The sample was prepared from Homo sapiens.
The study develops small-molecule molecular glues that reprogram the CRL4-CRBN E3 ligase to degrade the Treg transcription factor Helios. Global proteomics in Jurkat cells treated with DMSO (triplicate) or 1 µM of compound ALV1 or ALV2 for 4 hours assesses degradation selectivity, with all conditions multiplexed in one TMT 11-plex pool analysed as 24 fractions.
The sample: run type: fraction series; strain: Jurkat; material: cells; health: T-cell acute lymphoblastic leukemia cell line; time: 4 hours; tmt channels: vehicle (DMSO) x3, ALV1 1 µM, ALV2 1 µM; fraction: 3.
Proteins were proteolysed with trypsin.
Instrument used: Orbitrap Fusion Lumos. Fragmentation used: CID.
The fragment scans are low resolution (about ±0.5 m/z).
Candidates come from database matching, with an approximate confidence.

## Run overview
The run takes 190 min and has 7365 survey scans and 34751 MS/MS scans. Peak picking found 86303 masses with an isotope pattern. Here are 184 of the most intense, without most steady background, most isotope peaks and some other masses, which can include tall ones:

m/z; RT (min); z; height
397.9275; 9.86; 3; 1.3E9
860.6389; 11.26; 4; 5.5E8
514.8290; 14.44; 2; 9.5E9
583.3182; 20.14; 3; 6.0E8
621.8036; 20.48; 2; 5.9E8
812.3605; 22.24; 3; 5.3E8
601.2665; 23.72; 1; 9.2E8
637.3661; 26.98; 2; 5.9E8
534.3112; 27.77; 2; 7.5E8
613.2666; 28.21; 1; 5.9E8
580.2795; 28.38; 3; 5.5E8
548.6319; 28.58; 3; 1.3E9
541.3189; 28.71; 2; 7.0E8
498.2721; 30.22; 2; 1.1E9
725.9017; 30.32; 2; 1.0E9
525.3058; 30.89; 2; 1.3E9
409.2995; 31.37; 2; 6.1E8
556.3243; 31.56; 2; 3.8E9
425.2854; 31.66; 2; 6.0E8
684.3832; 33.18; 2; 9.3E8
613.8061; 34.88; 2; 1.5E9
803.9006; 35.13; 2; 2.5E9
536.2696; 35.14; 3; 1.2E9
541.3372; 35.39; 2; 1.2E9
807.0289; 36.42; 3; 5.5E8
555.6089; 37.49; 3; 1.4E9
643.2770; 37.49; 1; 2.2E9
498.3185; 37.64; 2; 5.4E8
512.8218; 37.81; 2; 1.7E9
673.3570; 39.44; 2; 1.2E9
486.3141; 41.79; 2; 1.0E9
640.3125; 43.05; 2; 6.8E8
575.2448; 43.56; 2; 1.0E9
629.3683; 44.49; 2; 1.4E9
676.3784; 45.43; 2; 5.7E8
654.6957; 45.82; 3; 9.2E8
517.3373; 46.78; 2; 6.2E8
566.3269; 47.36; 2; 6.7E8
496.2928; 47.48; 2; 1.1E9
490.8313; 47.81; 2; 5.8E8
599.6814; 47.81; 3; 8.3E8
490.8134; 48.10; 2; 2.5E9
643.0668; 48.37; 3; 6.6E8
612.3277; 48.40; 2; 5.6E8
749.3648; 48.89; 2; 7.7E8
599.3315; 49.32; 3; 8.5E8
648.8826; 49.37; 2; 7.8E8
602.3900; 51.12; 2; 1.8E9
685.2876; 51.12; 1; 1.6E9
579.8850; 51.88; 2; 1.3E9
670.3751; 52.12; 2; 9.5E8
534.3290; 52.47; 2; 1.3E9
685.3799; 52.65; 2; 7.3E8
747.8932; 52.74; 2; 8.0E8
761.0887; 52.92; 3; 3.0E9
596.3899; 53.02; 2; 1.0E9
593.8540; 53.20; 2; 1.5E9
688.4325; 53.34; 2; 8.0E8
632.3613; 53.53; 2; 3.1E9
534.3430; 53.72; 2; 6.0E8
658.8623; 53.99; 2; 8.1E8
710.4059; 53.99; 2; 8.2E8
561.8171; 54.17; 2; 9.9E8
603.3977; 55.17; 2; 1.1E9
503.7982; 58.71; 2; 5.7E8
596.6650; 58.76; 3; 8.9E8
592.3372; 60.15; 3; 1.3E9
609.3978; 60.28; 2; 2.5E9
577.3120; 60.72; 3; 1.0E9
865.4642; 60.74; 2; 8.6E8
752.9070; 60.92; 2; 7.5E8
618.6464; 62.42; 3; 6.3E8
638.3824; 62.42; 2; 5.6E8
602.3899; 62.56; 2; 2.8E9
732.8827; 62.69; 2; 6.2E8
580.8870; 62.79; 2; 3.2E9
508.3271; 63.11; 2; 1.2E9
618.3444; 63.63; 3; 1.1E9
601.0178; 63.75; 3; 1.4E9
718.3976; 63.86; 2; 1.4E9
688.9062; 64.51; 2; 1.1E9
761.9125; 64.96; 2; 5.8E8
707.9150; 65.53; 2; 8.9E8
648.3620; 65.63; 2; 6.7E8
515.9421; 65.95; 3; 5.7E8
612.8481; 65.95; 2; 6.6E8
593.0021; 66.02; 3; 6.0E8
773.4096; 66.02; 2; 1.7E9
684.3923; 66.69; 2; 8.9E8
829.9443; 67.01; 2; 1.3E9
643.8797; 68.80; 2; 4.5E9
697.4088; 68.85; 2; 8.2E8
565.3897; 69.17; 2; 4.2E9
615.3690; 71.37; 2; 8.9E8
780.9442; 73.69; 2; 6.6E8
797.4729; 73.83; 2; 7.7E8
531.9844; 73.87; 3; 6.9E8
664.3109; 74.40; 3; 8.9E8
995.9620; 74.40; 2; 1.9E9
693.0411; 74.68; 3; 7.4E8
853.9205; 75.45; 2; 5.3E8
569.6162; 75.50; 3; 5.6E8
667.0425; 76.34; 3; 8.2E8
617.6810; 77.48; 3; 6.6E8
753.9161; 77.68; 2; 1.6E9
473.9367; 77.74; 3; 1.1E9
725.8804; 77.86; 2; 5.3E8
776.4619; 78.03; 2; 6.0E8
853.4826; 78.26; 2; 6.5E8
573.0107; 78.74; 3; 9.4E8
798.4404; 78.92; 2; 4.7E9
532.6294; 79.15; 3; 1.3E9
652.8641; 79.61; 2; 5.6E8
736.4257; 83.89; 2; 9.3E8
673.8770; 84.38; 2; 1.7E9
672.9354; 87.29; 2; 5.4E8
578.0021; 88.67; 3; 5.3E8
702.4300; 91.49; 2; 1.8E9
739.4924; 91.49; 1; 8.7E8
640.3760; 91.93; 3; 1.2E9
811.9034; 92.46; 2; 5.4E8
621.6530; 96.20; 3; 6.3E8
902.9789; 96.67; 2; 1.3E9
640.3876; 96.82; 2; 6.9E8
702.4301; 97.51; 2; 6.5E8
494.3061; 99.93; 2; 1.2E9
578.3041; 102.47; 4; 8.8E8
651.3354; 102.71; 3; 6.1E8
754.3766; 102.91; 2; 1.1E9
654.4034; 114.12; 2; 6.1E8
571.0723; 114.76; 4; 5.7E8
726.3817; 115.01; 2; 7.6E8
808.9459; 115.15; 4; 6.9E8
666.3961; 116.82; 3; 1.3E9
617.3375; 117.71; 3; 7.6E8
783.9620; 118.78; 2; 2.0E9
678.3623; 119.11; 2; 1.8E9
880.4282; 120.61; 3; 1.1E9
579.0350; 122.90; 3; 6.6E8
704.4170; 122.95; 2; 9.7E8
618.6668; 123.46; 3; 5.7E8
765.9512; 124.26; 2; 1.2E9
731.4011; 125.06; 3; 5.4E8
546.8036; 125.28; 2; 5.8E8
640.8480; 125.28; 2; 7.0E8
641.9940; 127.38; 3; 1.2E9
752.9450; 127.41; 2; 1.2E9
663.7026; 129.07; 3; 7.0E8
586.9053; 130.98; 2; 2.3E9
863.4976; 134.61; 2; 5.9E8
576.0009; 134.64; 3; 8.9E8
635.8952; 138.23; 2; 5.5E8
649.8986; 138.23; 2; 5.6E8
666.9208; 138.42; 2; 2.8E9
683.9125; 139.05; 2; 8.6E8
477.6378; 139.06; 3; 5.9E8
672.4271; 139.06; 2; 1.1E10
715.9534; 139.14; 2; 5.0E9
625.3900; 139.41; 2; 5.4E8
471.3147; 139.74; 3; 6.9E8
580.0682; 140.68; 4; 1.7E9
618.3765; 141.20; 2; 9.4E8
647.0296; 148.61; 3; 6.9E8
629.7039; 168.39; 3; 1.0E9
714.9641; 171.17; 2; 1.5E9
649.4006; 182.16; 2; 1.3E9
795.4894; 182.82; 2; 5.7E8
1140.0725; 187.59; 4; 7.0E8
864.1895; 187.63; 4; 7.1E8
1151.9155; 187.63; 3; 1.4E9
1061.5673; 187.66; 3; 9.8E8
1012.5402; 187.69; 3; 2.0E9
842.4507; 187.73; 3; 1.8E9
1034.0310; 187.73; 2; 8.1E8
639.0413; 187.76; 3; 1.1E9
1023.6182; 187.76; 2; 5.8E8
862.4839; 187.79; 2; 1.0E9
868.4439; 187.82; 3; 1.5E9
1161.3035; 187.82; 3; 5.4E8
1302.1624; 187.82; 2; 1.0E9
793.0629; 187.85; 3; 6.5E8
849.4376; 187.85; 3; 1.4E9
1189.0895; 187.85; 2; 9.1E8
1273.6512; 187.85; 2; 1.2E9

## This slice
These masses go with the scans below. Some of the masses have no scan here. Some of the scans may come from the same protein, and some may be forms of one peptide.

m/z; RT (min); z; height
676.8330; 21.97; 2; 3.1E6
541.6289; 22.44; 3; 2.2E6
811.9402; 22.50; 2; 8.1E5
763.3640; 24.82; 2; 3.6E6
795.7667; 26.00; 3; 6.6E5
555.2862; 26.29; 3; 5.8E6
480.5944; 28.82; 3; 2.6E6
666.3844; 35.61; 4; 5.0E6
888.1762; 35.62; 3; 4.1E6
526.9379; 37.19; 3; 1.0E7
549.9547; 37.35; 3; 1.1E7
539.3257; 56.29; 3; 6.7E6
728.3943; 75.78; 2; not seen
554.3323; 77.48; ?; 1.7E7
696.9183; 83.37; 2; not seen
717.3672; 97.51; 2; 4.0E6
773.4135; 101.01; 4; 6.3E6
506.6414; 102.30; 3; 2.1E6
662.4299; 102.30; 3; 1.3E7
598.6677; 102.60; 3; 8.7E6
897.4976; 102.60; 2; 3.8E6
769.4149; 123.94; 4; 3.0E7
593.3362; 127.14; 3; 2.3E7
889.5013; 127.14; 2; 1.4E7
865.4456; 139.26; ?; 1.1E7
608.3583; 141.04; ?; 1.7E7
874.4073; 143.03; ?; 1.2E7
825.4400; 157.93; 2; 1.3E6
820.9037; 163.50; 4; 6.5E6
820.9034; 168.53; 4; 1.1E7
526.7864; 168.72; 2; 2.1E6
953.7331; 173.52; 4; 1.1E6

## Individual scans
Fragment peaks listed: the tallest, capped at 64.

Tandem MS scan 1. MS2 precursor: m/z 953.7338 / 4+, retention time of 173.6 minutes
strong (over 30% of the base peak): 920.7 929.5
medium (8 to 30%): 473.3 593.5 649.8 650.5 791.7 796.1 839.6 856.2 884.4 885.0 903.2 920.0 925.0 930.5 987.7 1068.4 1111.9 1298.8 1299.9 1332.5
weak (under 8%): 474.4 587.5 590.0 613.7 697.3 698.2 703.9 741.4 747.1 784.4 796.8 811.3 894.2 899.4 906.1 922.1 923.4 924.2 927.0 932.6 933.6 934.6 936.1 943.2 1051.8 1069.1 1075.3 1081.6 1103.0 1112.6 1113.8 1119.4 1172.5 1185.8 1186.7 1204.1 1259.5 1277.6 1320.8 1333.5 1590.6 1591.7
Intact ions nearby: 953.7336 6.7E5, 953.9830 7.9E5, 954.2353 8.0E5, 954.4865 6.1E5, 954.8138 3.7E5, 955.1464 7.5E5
Best hit: (tmt)-K(tmt)PSLVSDLPWEGAAPQSPSFSGSEDSGS(ph)PK(tmt)
Chance of being right: 90%
From: Beta-2-syntrophin (SNTB2, Q13425)
Explained peaks:
929.5,precursor-H3PO4++++
1111.9,b17++
920.0,b13++
1068.4,b16++
903.2,y16-H3PO4++ or y15++
856.2,b11++
839.6,y14++
473.3,y2
593.5,b7++
796.1,y13++
1298.8,b8
987.7,y17++
649.8,b8++
791.7,b10++
1299.9,b8 isotope
884.4,b12++ or b4
587.5,b1
1590.6,y13
784.4,y5
697.3,y4
1172.5,y9
1259.5,y10
899.4,y6
1185.8,b7
703.9,y11++
1186.7,b7 isotope
1591.7,y13 isotope
474.4,y2 isotope
1320.8,b21++

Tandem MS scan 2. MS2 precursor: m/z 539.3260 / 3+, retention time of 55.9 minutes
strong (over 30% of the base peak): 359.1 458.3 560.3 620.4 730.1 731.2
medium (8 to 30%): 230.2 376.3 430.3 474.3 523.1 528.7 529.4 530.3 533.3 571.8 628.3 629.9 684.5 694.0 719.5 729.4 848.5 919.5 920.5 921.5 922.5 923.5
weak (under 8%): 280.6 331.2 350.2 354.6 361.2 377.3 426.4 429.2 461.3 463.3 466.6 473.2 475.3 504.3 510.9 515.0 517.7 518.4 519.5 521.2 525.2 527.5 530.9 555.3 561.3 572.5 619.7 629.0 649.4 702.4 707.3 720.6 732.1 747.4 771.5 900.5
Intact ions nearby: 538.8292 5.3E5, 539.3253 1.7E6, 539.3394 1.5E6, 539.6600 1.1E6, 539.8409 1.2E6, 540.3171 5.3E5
Best hit: (tmt)-MLPLSERPSK(tmt)
Chance of being right: 99%
From: Interferon regulatory factor 2 (IRF2, P14316)
Explained peaks:
560.3,y3
376.3,y1
528.7,b7++
571.8,y8++
474.3,b2
533.3,precursor-H2O+++
523.1,y7++
628.3,y9++
684.5,b4
361.2,b1
463.3,y2
900.5,b6
771.5,b5
561.3,y3 isotope

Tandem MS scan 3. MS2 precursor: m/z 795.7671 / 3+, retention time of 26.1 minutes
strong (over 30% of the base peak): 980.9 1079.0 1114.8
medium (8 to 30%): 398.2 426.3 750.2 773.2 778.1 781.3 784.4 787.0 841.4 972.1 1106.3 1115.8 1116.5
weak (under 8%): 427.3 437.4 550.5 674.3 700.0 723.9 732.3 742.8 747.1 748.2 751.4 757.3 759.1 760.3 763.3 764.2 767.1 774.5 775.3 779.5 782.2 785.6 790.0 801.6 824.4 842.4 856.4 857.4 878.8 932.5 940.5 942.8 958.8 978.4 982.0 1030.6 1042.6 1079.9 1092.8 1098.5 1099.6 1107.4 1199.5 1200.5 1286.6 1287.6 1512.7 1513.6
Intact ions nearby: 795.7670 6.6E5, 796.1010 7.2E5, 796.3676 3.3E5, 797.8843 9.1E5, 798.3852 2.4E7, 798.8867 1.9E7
Best hit: (tmt)-PVPPPRPESTGTVGPGQAQQR
Chance of being right: 99%
From: Caskin-2 (CASKIN2, Q8WXE0)
Explained peaks:
980.9,y19++
426.3,b2
773.2,b13++
398.2,a2
1106.3,b20++
841.4,y8
784.4,y7
437.4,b6++
1287.6,b10
1199.5,y12
842.4,y8 isotope
427.3,b2 isotope
1286.6,y13
1512.7,y15
1098.5,y11
824.4,y8-NH3
940.5,y9
801.6,b14++

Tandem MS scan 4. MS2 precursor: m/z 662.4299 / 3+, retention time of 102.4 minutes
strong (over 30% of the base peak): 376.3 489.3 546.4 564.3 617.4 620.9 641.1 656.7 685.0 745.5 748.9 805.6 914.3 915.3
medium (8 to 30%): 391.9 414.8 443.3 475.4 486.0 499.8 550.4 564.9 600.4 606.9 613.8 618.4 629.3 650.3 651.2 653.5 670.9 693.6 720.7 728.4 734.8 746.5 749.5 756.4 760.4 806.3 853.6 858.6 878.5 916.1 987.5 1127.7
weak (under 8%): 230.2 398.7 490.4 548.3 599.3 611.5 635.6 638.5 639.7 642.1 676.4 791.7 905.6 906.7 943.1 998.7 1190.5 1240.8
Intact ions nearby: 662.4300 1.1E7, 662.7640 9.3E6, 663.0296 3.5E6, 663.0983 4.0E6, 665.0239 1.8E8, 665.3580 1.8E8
Best hit: (tmt)-K(tmt)IQGLELQQIK(tmt)
Chance of being right: 99%
From: PX domain-containing protein kinase-like protein (PXK, Q7Z7A4)
Explained peaks:
564.3,b6++
620.9,b7++
685.0,b8++
748.9,b9++
376.3,y1
656.7,precursor-H2O+++
489.3,y2
617.4,y3
805.6,b10++
745.5,y4
858.6,y5
499.8,b5++
728.4,y4-NH3
414.8,b3++
600.4,y3-NH3
746.5,y4 isotope
443.3,b4++
1127.7,b6
618.4,y3 isotope
987.5,y6
998.7,b5
1240.8,b7
490.4,y2 isotope

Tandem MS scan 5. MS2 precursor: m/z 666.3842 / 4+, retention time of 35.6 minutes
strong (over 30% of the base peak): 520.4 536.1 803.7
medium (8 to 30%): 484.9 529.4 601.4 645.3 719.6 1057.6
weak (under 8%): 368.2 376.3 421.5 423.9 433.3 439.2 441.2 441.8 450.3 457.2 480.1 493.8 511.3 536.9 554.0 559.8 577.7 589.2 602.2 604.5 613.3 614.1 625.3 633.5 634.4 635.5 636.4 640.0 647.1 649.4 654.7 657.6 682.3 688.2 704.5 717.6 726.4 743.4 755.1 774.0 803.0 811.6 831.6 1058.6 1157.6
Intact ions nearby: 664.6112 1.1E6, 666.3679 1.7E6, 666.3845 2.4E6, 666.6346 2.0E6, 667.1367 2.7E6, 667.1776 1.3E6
Best hit: (tmt)-GATAAPGSGSAPAPAPK(tmt)PEAAAK(tmt)
Chance of being right: 90%
From: Zinc finger protein 316 (ZNF316, A6NFI3)
Explained peaks:
803.7,y12++
536.1,y12+++
520.4,b11-H2O++
719.6,y10++
601.4,b5
484.9,b10-H2O++
1057.6,b11
529.4,b11++
613.3,b13++
441.2,b3-H2O
1058.6,b11 isotope
559.8,y13+++
635.5,y8++
602.2,b5 isotope

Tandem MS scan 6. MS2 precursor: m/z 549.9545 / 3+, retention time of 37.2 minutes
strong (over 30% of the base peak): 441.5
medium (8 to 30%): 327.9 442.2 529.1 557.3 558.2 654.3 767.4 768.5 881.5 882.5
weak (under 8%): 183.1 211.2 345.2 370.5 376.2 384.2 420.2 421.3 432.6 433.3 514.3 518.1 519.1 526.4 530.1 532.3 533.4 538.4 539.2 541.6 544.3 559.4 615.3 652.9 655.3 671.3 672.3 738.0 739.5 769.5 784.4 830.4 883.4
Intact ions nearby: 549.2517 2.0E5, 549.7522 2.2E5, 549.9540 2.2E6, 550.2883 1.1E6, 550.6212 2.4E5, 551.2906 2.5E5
Best hit: (tmt)-DPDPIPLNHNMR
Chance of being right: 99%
From: Mediator of RNA polymerase II transcription subunit 1 (MED1, Q15648)
Explained peaks:
441.5,y7++
557.3,y4 or b3
881.5,y7
767.4,b5
654.3,b4
327.9,b4++
442.2,b2
655.3,b4 isotope
345.2,b1
672.3,b10++
671.3,y5
784.4,y6

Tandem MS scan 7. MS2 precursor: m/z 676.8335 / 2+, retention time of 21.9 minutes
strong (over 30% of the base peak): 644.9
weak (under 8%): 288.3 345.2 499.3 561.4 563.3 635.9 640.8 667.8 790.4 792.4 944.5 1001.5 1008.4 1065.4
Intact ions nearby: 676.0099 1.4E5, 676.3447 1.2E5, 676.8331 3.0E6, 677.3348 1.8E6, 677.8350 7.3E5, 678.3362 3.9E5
Best hit: (tmt)-N(deam)TDEM(ox)VELR
Chance of being right: 50%
From: Heterogeneous nuclear ribonucleoprotein K (HNRNPK, P61978), if the peptide is right
Explained peaks:
345.2,b1
1008.4,y8
667.8,precursor-H2O++
561.4,b3
1065.4,b7
288.3,y2
792.4,y6
499.3,y4-NH3

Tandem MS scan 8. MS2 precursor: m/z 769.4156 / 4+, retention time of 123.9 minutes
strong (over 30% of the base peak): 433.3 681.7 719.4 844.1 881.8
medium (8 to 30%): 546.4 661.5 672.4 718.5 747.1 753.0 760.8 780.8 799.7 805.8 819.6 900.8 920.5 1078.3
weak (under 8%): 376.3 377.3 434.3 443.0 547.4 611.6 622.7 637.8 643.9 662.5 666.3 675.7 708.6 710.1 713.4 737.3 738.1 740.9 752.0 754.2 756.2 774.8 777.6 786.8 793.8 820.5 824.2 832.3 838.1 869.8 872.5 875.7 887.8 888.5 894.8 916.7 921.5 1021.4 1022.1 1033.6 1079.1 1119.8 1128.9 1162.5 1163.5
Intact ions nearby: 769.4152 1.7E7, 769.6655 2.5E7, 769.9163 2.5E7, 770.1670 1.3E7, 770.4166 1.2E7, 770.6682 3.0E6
Best hit: (tmt)-ALAPADLMEHHSGSQGPLLTTGDLGK(tmt)
Chance of being right: 99%
From: Mediator of RNA polymerase II transcription subunit 1 (MED1, Q15648)
Explained peaks:
881.8,b24+++
844.1,b23+++
719.4,b19+++
681.7,b18+++
433.3,y2
718.5,y5
900.8,b25+++
753.0,b20+++
1078.3,b19++
920.5,y7
819.6,y6
805.8,b22+++
661.5,y4
546.4,y3
434.3,y2 isotope
376.3,y1
916.7,b16++
921.5,y7 isotope
820.5,y6 isotope
662.5,y4 isotope
547.4,y3 isotope
377.3,y1 isotope

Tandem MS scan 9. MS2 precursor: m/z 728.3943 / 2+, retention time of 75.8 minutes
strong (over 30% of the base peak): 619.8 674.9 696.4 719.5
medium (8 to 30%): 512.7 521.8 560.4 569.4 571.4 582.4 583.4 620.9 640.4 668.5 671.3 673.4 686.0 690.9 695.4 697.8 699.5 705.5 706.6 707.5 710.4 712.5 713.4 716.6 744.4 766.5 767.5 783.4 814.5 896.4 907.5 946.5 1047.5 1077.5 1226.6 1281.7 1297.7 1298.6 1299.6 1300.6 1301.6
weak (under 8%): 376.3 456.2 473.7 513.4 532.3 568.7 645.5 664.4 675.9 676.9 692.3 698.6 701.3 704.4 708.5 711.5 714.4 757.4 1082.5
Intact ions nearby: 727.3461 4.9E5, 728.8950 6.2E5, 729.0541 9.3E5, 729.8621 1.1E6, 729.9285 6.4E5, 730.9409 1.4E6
Best hit: (tmt)-GSWIAYSTVSR
Chance of being right: 99%
From: U3 small nucleolar RNA-associated protein 4 homolog (UTP4, Q969X6)
Explained peaks:
719.5,precursor-H2O++
744.4,b5
783.4,y7
673.4,b4
560.4,b3
907.5,b6
896.4,y8
712.5,y6
695.4,y6-NH3
1077.5,b8-H2O
1281.7,b10
1082.5,y9
645.5,a4

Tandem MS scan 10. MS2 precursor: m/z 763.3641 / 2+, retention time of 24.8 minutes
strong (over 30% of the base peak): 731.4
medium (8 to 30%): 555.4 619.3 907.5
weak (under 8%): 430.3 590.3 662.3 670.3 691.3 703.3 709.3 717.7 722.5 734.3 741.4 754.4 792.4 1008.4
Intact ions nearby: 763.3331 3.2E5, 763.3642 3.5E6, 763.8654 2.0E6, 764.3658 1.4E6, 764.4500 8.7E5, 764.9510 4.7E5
Best hit: (tmt)-SLC(cam)SDDTPM(ox)VR
Chance of being right: 99%
From: Serine/threonine-protein phosphatase 2A 65 kDa regulatory subunit A beta isoform (PPP2R1B, P30154)
Explained peaks:
907.5,b6
619.3,y5
792.4,b5
734.3,y6
1008.4,b7
754.4,precursor-H2O++
590.3,b3
430.3,b2

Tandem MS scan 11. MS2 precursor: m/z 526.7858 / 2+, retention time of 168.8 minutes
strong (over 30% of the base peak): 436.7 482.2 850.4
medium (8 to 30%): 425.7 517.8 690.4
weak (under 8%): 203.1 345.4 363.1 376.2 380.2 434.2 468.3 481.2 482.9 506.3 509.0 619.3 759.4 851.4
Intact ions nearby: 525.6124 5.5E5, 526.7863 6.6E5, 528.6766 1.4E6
Best hit: (tmt)-FELAC(cam)LA
Chance of being right: 99%
From: DNA-directed RNA polymerase II subunit RPB4 (POLR2D, O15514)
Explained peaks:
850.4,b5
517.8,precursor-H2O++
690.4,b4
363.1,y3
203.1,y2
619.3,b3
434.2,y4
506.3,b2
851.4,b5 isotope

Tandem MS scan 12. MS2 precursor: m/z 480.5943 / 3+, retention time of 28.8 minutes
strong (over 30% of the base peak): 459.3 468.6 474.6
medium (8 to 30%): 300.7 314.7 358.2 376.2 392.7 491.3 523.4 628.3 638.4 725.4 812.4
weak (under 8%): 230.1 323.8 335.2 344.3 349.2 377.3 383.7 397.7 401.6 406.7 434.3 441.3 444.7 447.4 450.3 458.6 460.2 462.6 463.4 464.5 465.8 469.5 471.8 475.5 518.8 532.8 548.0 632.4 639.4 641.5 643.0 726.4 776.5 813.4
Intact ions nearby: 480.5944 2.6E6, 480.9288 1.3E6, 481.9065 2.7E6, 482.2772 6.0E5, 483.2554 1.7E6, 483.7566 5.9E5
Best hit: (tmt)-GFGHSSDFK(tmt)
Chance of being right: 99%
From: Zinc finger protein 316 (ZNF316, A6NFI3)
Explained peaks:
474.6,precursor-H2O+++
459.3,b7++
523.4,y2
358.2,b5++ or y1-H2O
314.7,b4++
638.4,y3
725.4,y4
392.7,b6-H2O++
376.2,y1
812.4,y5
491.3,b3
628.3,b4
450.3,b7-H2O++
532.8,b8++
401.6,b6++
349.2,b5-H2O++
406.7,y5++
726.4,y4 isotope
377.3,y1 isotope
813.4,y5 isotope
639.4,y3 isotope

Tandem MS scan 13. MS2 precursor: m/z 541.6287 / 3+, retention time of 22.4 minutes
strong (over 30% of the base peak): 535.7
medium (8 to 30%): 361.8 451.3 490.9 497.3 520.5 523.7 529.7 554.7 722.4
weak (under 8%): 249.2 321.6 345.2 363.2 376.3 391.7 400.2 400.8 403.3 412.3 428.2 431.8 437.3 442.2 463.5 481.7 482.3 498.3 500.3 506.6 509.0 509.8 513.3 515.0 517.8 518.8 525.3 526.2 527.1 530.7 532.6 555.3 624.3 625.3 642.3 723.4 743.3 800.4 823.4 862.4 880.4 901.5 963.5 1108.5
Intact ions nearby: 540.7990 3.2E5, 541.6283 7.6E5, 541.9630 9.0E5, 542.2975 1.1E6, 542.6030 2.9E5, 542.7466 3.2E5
Best hit: (tmt)-DPVTTGTPQPPQR
Chance of being right: 99%
From: Transcription factor 20 (TCF20, Q9UGU0)
Explained peaks:
535.7,precursor-H2O+++
451.3,b7++
722.4,y6
554.7,b9-H2O++
497.3,y4
361.8,y6++
490.9,b8-H2O++
482.3,y9-H2O++
625.3,y5
431.8,y8-H2O++
642.3,b4
901.5,b7
391.7,b6-H2O++
249.2,y4++
743.3,b5
862.4,y8-H2O
400.8,b6++
723.4,y6 isotope
442.2,b2
800.4,b6
823.4,y7
880.4,y8
498.3,y4 isotope

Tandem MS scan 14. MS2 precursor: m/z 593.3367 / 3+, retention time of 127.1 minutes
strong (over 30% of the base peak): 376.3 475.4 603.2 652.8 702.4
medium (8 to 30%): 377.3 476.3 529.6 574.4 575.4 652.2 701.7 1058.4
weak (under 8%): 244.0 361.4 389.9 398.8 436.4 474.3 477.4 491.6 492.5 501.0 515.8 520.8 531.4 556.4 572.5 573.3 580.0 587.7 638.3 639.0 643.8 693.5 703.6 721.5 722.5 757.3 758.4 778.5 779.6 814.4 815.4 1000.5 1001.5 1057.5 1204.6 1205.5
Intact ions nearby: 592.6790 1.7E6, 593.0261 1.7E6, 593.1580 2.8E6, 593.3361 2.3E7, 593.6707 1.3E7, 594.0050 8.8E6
Best hit: (tmt)-MLGPEGGEGFVVK(tmt)
Chance of being right: 99%
From: Heterogeneous nuclear ribonucleoprotein F (HNRNPF, P52597)
Explained peaks:
475.4,y2
603.2,b10++
376.3,y1
476.3,y2 isotope
652.2,b11++
574.4,y3
529.6,b9++
701.7,b12++
377.3,y1 isotope
1057.5,b9
501.0,b8++
474.3,b2
757.3,b5
436.4,b7++
587.7,precursor-H2O+++
1000.5,b8
1204.6,b10
814.4,b6
531.4,b3

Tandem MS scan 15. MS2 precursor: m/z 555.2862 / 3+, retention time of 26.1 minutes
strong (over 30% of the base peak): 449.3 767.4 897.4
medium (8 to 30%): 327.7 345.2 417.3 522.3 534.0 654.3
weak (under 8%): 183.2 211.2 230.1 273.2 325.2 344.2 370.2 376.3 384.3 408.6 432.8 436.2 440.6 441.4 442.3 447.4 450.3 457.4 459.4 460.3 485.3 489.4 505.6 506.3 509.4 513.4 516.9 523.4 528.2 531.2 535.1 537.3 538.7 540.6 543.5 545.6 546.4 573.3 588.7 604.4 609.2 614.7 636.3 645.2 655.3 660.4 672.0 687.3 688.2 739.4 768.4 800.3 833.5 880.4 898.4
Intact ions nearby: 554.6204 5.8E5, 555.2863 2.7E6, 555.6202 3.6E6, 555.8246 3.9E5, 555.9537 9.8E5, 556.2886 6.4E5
Compared with scan 6, the neutral mass is about 16.00 Da heavier. Shared peaks include scan 6's b1, b2, b4, b4++ and b5. Shifted by that mass, divided by the ion's charge: that scan's y5 to 687.3, y6 to 800.3, y7 to 897.4, y7++ to 449.3.
Best hit: (tmt)-DPDPIPLNHNM(ox)R
Chance of being right: 98%
From: Mediator of RNA polymerase II transcription subunit 1 (MED1, Q15648)
Explained peaks:
449.3,y7++
767.4,b5
897.4,y7
345.2,b1
654.3,b4
327.7,b4++
687.3,y5
898.4,y7 isotope
660.4,y11++
768.4,b5 isotope
442.3,b2
573.3,y4
800.3,y6
344.2,y5++
739.4,a5
436.2,y3
655.3,b4 isotope
688.2,y5 isotope

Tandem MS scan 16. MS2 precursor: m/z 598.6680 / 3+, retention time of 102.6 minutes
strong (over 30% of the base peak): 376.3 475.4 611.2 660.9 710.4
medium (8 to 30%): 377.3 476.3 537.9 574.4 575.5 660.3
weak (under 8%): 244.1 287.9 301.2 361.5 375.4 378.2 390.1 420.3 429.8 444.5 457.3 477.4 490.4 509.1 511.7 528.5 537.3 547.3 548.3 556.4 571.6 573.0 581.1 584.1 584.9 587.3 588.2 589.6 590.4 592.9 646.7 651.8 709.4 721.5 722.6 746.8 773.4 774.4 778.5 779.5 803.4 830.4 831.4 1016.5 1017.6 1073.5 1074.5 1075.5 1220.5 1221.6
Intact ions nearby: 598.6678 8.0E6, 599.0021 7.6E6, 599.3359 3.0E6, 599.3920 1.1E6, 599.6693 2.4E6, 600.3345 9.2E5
Compared with scan 14, this peptide measures about 15.99 Da heavier. Recurring here: that scan's y1, y2 and y3. Moved by the same mass, divided by the ion's charge: that scan's b3 to 547.3, b5 to 773.4, b7++ to 444.5, b8 to 1016.5, b9 to 1073.5.
Best hit: (tmt)-M(ox)LGPEGGEGFVVK(tmt)
Chance of being right: 99%
From: Heterogeneous nuclear ribonucleoprotein F (HNRNPF, P52597)
Explained peaks:
475.4,y2
611.2,b10++
376.3,y1
476.3,y2 isotope
660.3,b11++
574.4,y3
575.5,y3 isotope
773.4,b5
537.3,b9++
1073.5,b9
547.3,b3
444.5,b7++
1016.5,b8

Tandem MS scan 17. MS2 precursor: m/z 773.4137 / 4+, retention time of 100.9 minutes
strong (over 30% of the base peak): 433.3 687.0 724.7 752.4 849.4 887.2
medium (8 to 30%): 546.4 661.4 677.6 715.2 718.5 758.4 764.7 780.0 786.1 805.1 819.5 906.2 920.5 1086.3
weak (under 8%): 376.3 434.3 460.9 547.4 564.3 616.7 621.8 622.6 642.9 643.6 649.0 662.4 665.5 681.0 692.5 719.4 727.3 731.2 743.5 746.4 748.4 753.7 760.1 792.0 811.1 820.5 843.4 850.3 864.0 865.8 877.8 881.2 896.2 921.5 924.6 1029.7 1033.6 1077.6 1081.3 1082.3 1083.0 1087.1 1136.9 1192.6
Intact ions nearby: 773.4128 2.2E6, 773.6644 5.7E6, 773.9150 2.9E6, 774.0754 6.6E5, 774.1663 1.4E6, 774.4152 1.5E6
Compared with scan 8, the neutral mass is about 15.99 Da heavier. Recurring here: scan 8's y1, y2, y3, y4, y5, y6 and y7. Moved by the same mass, divided by the ion's charge: scan 8's b16++ to 924.6, b18+++ to 687.0, b19++ to 1086.3, b19+++ to 724.7, b23+++ to 849.4.
Best hit: (tmt)-ALAPADLM(ox)EHHSGSQGPLLTTGDLGK(tmt)
Chance of being right: 99%
From: Mediator of RNA polymerase II transcription subunit 1 (MED1, Q15648)
Explained peaks:
887.2,b24+++ or b15-H2O++
849.4,b23+++
724.7,b19+++
687.0,b18+++
433.3,y2
758.4,y13++ or b20+++
718.5,y5
906.2,b25+++
805.1,b22-H2O+++ or b22-NH3+++
920.5,y7
819.5,y6
1086.3,b19++
715.2,y12++
661.4,y4
546.4,y3
719.4,y5 isotope
1029.7,b18++
434.3,y2 isotope
921.5,y7 isotope
896.2,b15++
564.3,b4-H2O
924.6,b16++
376.3,y1
820.5,y6 isotope
662.4,y4 isotope
1033.6,y8
547.4,y3 isotope

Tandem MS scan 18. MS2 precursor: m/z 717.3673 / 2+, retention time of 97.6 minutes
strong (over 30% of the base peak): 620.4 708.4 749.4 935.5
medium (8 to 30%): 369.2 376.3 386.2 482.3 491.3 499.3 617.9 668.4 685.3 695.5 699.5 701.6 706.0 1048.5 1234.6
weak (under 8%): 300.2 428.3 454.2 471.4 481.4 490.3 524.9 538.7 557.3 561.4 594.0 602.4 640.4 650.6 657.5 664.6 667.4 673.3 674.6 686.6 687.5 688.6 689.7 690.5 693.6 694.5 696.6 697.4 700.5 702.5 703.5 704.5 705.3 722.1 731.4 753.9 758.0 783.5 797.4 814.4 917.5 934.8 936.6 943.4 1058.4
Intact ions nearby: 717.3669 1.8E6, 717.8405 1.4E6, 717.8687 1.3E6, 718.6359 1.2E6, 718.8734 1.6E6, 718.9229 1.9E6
Best hit: QAWLWEEDK(tmt)
Chance of being right: 99%
From: Telomeric repeat-binding factor 1 (TERF1, P54274)
Explained peaks:
708.4,precursor-H2O++
935.5,y5
749.4,y4
620.4,y3
668.4,b5-NH3
1048.5,y6
685.3,b5
491.3,y2
617.9,y7++
482.3,b4-NH3
386.2,b3
376.3,y1
499.3,b4
369.2,b3-NH3
1234.6,y7
814.4,b6
797.4,b6-NH3
943.4,b7
1058.4,b8
524.9,y6++
731.4,y4-H2O
481.4,b4-H2O
602.4,y3-H2O
936.6,y5 isotope
917.5,y5-H2O
667.4,b5-H2O

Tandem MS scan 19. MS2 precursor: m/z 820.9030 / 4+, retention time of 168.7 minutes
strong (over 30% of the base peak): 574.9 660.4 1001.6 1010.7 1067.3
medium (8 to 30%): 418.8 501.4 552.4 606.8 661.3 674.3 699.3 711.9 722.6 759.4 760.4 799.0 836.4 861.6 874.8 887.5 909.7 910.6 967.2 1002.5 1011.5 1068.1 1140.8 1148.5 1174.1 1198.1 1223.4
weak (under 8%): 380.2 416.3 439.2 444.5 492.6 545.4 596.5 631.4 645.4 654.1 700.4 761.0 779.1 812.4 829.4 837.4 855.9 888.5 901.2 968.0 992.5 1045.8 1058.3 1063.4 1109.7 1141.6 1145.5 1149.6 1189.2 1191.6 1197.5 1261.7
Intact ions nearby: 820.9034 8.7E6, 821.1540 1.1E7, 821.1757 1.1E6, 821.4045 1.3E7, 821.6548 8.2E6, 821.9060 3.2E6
Best hit: (tmt)-SVEDVQNFLSDC(cam)TIHDGAAGVHFIYTR
Chance of being right: 99%
From: Heterogeneous nuclear ribonucleoprotein F (HNRNPF, P52597)
Explained peaks:
1010.7,y18++
1067.3,y19++
574.9,b8++
660.4,b4
1001.6,b7
759.4,b5
967.2,y17++
1140.8,y20++
1223.4,b21++
501.4,b7++
909.7,y16++
836.4,y6
699.3,y5
887.5,b6
722.6,y13++
799.0,y21+++
674.3,y18+++
418.8,y6++
661.3,b4 isotope
1002.5,b7 isotope
861.6,b22+++
552.4,y4
711.9,y19+++
874.8,y23+++
606.8,y16+++
760.4,b5 isotope
1148.5,b8
888.5,b6 isotope
779.1,y14++
837.4,y6 isotope
700.4,y5 isotope
596.5,y11++
1191.6,y11
545.4,b3
654.1,y12++
992.5,y8
1109.7,b18++
1063.4,y9
439.2,y3
416.3,b2
829.4,y15++
1149.6,b8 isotope

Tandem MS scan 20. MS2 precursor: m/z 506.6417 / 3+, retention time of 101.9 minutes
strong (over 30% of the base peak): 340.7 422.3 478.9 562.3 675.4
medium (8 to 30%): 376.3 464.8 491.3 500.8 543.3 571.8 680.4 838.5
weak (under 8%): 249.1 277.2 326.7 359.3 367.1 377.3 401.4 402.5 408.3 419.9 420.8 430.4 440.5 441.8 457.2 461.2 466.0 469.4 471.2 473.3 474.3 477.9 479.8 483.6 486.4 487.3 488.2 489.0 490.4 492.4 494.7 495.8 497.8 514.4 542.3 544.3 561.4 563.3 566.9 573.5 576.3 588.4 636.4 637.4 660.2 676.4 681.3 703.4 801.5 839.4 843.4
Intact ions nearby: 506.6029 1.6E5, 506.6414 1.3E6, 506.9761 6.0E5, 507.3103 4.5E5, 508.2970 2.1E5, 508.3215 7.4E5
Best hit: (tmt)-SILHYIADK(tmt)
Chance of being right: 99%
From: Glutathione S-transferase A4 (GSTA4, O15217)
Explained peaks:
422.3,b5++
562.3,y3
340.7,b4++
478.9,b6++
675.4,y4
491.3,y2
680.4,b4
543.3,b3
376.3,y1
571.8,b8++
500.8,precursor-H2O+++
838.5,y5
563.3,y3 isotope
676.4,y4 isotope
492.4,y2 isotope
419.9,y5++
488.2,y6++
359.3,y1-NH3
473.3,y2-H2O
681.3,b4 isotope
514.4,b7++
839.4,y5 isotope
377.3,y1 isotope
843.4,b5

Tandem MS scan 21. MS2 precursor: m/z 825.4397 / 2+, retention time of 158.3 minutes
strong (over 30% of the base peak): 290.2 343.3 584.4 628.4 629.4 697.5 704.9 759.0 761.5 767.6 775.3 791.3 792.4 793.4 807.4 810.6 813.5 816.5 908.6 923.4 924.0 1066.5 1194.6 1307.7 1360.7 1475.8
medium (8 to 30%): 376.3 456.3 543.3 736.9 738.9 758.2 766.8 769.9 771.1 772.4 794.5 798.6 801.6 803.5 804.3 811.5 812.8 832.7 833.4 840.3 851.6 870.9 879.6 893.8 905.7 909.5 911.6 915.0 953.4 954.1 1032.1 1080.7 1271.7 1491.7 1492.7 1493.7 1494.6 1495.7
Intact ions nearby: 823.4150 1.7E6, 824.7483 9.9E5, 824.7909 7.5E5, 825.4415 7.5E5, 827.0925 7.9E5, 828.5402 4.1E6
Best hit: (tmt)-LLQLLTC(cam)SSDDR
Chance of being right: 99%
From: Nuclear receptor coactivator 3 (NCOA3, Q9Y6Q9)
Explained peaks:
1360.7,b10
1307.7,y11
816.5,precursor-H2O++
1475.8,b11
810.6,b5
1194.6,y10
584.4,b3
697.5,b4
1066.5,y9
290.2,y2
343.3,b1
953.4,y8
911.6,b6
840.3,y7
456.3,b2
811.5,b5 isotope

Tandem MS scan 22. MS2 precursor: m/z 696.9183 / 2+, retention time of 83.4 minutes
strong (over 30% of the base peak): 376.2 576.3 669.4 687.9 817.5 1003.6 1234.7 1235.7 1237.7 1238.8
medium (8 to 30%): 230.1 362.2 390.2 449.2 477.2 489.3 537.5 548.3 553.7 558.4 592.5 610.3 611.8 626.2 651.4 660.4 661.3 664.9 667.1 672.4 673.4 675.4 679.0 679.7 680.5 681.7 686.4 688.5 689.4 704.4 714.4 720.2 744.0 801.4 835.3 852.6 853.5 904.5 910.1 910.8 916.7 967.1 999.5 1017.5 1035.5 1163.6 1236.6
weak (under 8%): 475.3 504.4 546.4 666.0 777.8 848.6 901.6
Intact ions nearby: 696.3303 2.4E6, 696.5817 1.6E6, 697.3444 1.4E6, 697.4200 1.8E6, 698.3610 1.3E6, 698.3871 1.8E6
Best hit: (tmt)-C(cam)SVLQSLK(tmt)
Chance of being right: 99%
From: Centromere protein I (CENPI, Q92674)
Explained peaks:
817.5,y5
576.3,b3 or y3
376.2,y1
687.9,precursor-H2O++
1003.6,y7
689.4,b4
477.2,b2
1017.5,b7
489.3,y2
704.4,y4
390.2,b1
904.5,b6
999.5,b7-H2O
916.7,y6
548.3,a3
558.4,y3-H2O or b3-H2O
362.2,a1
686.4,y4-H2O
449.2,a2

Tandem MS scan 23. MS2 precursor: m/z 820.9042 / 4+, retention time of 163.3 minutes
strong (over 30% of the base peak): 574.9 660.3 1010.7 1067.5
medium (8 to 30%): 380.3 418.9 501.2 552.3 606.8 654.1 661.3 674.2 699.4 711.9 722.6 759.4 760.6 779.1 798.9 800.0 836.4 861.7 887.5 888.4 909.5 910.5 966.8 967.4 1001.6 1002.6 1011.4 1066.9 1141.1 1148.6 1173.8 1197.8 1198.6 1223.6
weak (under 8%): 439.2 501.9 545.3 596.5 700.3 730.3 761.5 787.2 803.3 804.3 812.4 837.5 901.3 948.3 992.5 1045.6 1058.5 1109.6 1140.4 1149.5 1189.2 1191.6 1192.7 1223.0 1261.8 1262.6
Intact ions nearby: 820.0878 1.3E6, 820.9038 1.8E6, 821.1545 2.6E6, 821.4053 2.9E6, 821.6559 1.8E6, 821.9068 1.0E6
The same precursor as scan 19, but 5 min earlier. The peaks in common include that scan's y16++, y16+++, y17++, y18++, y18+++, y19++, y19+++ and y21+++.
Best hit: (tmt)-SVEDVQNFLSDC(cam)TIHDGAAGVHFIYTR
Chance of being right: 99%
From: Heterogeneous nuclear ribonucleoprotein F (HNRNPF, P52597)
Explained peaks:
1010.7,y18++
574.9,b8++
660.3,b4
1001.6,b7 or y18-H2O++
759.4,b5
1066.9,y19++
1197.8,y21++
836.4,y6
722.6,y13++
861.7,b22+++
699.4,y5
909.5,y16++
967.4,y17++
887.5,b6
711.9,y19+++
661.3,b4 isotope
798.9,y21+++
1173.8,b20++
674.2,y18+++
606.8,y16+++
552.3,y4
779.1,y14++
1148.6,b8
888.4,b6 isotope
654.1,y12++
418.9,y6++
837.5,y6 isotope
1149.5,b8 isotope
596.5,y11++
1191.6,y11
700.3,y5 isotope
545.3,b3
992.5,y8
1109.6,b18++
1223.0,b21++
439.2,y3

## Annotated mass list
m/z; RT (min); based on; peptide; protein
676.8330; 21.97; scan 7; (tmt)-N(deam)TDEM(ox)VELR (only a guess); HNRNPK, if the peptide is right
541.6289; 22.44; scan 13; (tmt)-DPVTTGTPQPPQR; TCF20
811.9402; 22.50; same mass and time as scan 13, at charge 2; (tmt)-DPVTTGTPQPPQR; TCF20
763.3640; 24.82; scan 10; (tmt)-SLC(cam)SDDTPM(ox)VR; PPP2R1B
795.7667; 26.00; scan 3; (tmt)-PVPPPRPESTGTVGPGQAQQR; CASKIN2
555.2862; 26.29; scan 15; (tmt)-DPDPIPLNHNM(ox)R; MED1
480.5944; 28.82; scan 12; (tmt)-GFGHSSDFK(tmt); ZNF316
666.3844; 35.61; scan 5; (tmt)-GATAAPGSGSAPAPAPK(tmt)PEAAAK(tmt); ZNF316
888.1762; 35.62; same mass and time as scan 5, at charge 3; (tmt)-GATAAPGSGSAPAPAPK(tmt)PEAAAK(tmt); ZNF316
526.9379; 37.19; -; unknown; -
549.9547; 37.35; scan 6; (tmt)-DPDPIPLNHNMR; MED1
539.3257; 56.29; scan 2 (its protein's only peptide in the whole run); (tmt)-MLPLSERPSK(tmt); IRF2 (rests on one peptide)
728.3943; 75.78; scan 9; (tmt)-GSWIAYSTVSR; UTP4
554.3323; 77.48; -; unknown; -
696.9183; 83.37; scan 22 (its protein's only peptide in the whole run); (tmt)-C(cam)SVLQSLK(tmt); CENPI (rests on one peptide)
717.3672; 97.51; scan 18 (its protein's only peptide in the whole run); QAWLWEEDK(tmt); TERF1 (rests on one peptide)
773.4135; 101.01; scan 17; (tmt)-ALAPADLM(ox)EHHSGSQGPLLTTGDLGK(tmt); MED1
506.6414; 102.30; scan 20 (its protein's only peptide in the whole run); (tmt)-SILHYIADK(tmt); GSTA4 (rests on one peptide)
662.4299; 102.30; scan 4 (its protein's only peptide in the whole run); (tmt)-K(tmt)IQGLELQQIK(tmt); PXK (rests on one peptide)
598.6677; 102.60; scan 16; (tmt)-M(ox)LGPEGGEGFVVK(tmt); HNRNPF
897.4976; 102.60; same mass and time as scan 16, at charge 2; (tmt)-M(ox)LGPEGGEGFVVK(tmt); HNRNPF
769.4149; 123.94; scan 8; (tmt)-ALAPADLMEHHSGSQGPLLTTGDLGK(tmt); MED1
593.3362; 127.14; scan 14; (tmt)-MLGPEGGEGFVVK(tmt); HNRNPF
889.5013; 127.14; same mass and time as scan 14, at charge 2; (tmt)-MLGPEGGEGFVVK(tmt); HNRNPF
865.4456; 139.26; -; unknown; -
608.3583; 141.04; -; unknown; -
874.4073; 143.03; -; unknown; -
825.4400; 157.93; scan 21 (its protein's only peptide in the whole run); (tmt)-LLQLLTC(cam)SSDDR; NCOA3 (rests on one peptide)
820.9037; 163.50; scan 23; (tmt)-SVEDVQNFLSDC(cam)TIHDGAAGVHFIYTR; HNRNPF
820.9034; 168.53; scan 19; (tmt)-SVEDVQNFLSDC(cam)TIHDGAAGVHFIYTR; HNRNPF
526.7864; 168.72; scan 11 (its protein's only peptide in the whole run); (tmt)-FELAC(cam)LA; POLR2D (rests on one peptide)
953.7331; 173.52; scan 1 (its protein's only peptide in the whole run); (tmt)-K(tmt)PSLVSDLPWEGAAPQSPSFSGSEDSGS(ph)PK(tmt); SNTB2 (rests on one peptide)

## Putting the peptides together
- Scans 5 and 12: 2 peptides of Zinc finger protein 316 (ZNF316, A6NFI3). These scans cover residues 839-847 and 939-961 of its 1004 residues.
- Scans 6, 8, 15 and 17: 2 peptides of Mediator of RNA polymerase II transcription subunit 1 (MED1, Q15648). These scans cover residues 351-362 and 940-965 of its 1581 residues.
- Scans 14, 16, 19 and 23: 2 peptides of Heterogeneous nuclear ribonucleoprotein F (HNRNPF, P52597). These scans cover residues 2-14 and 23-49 of its 415 residues.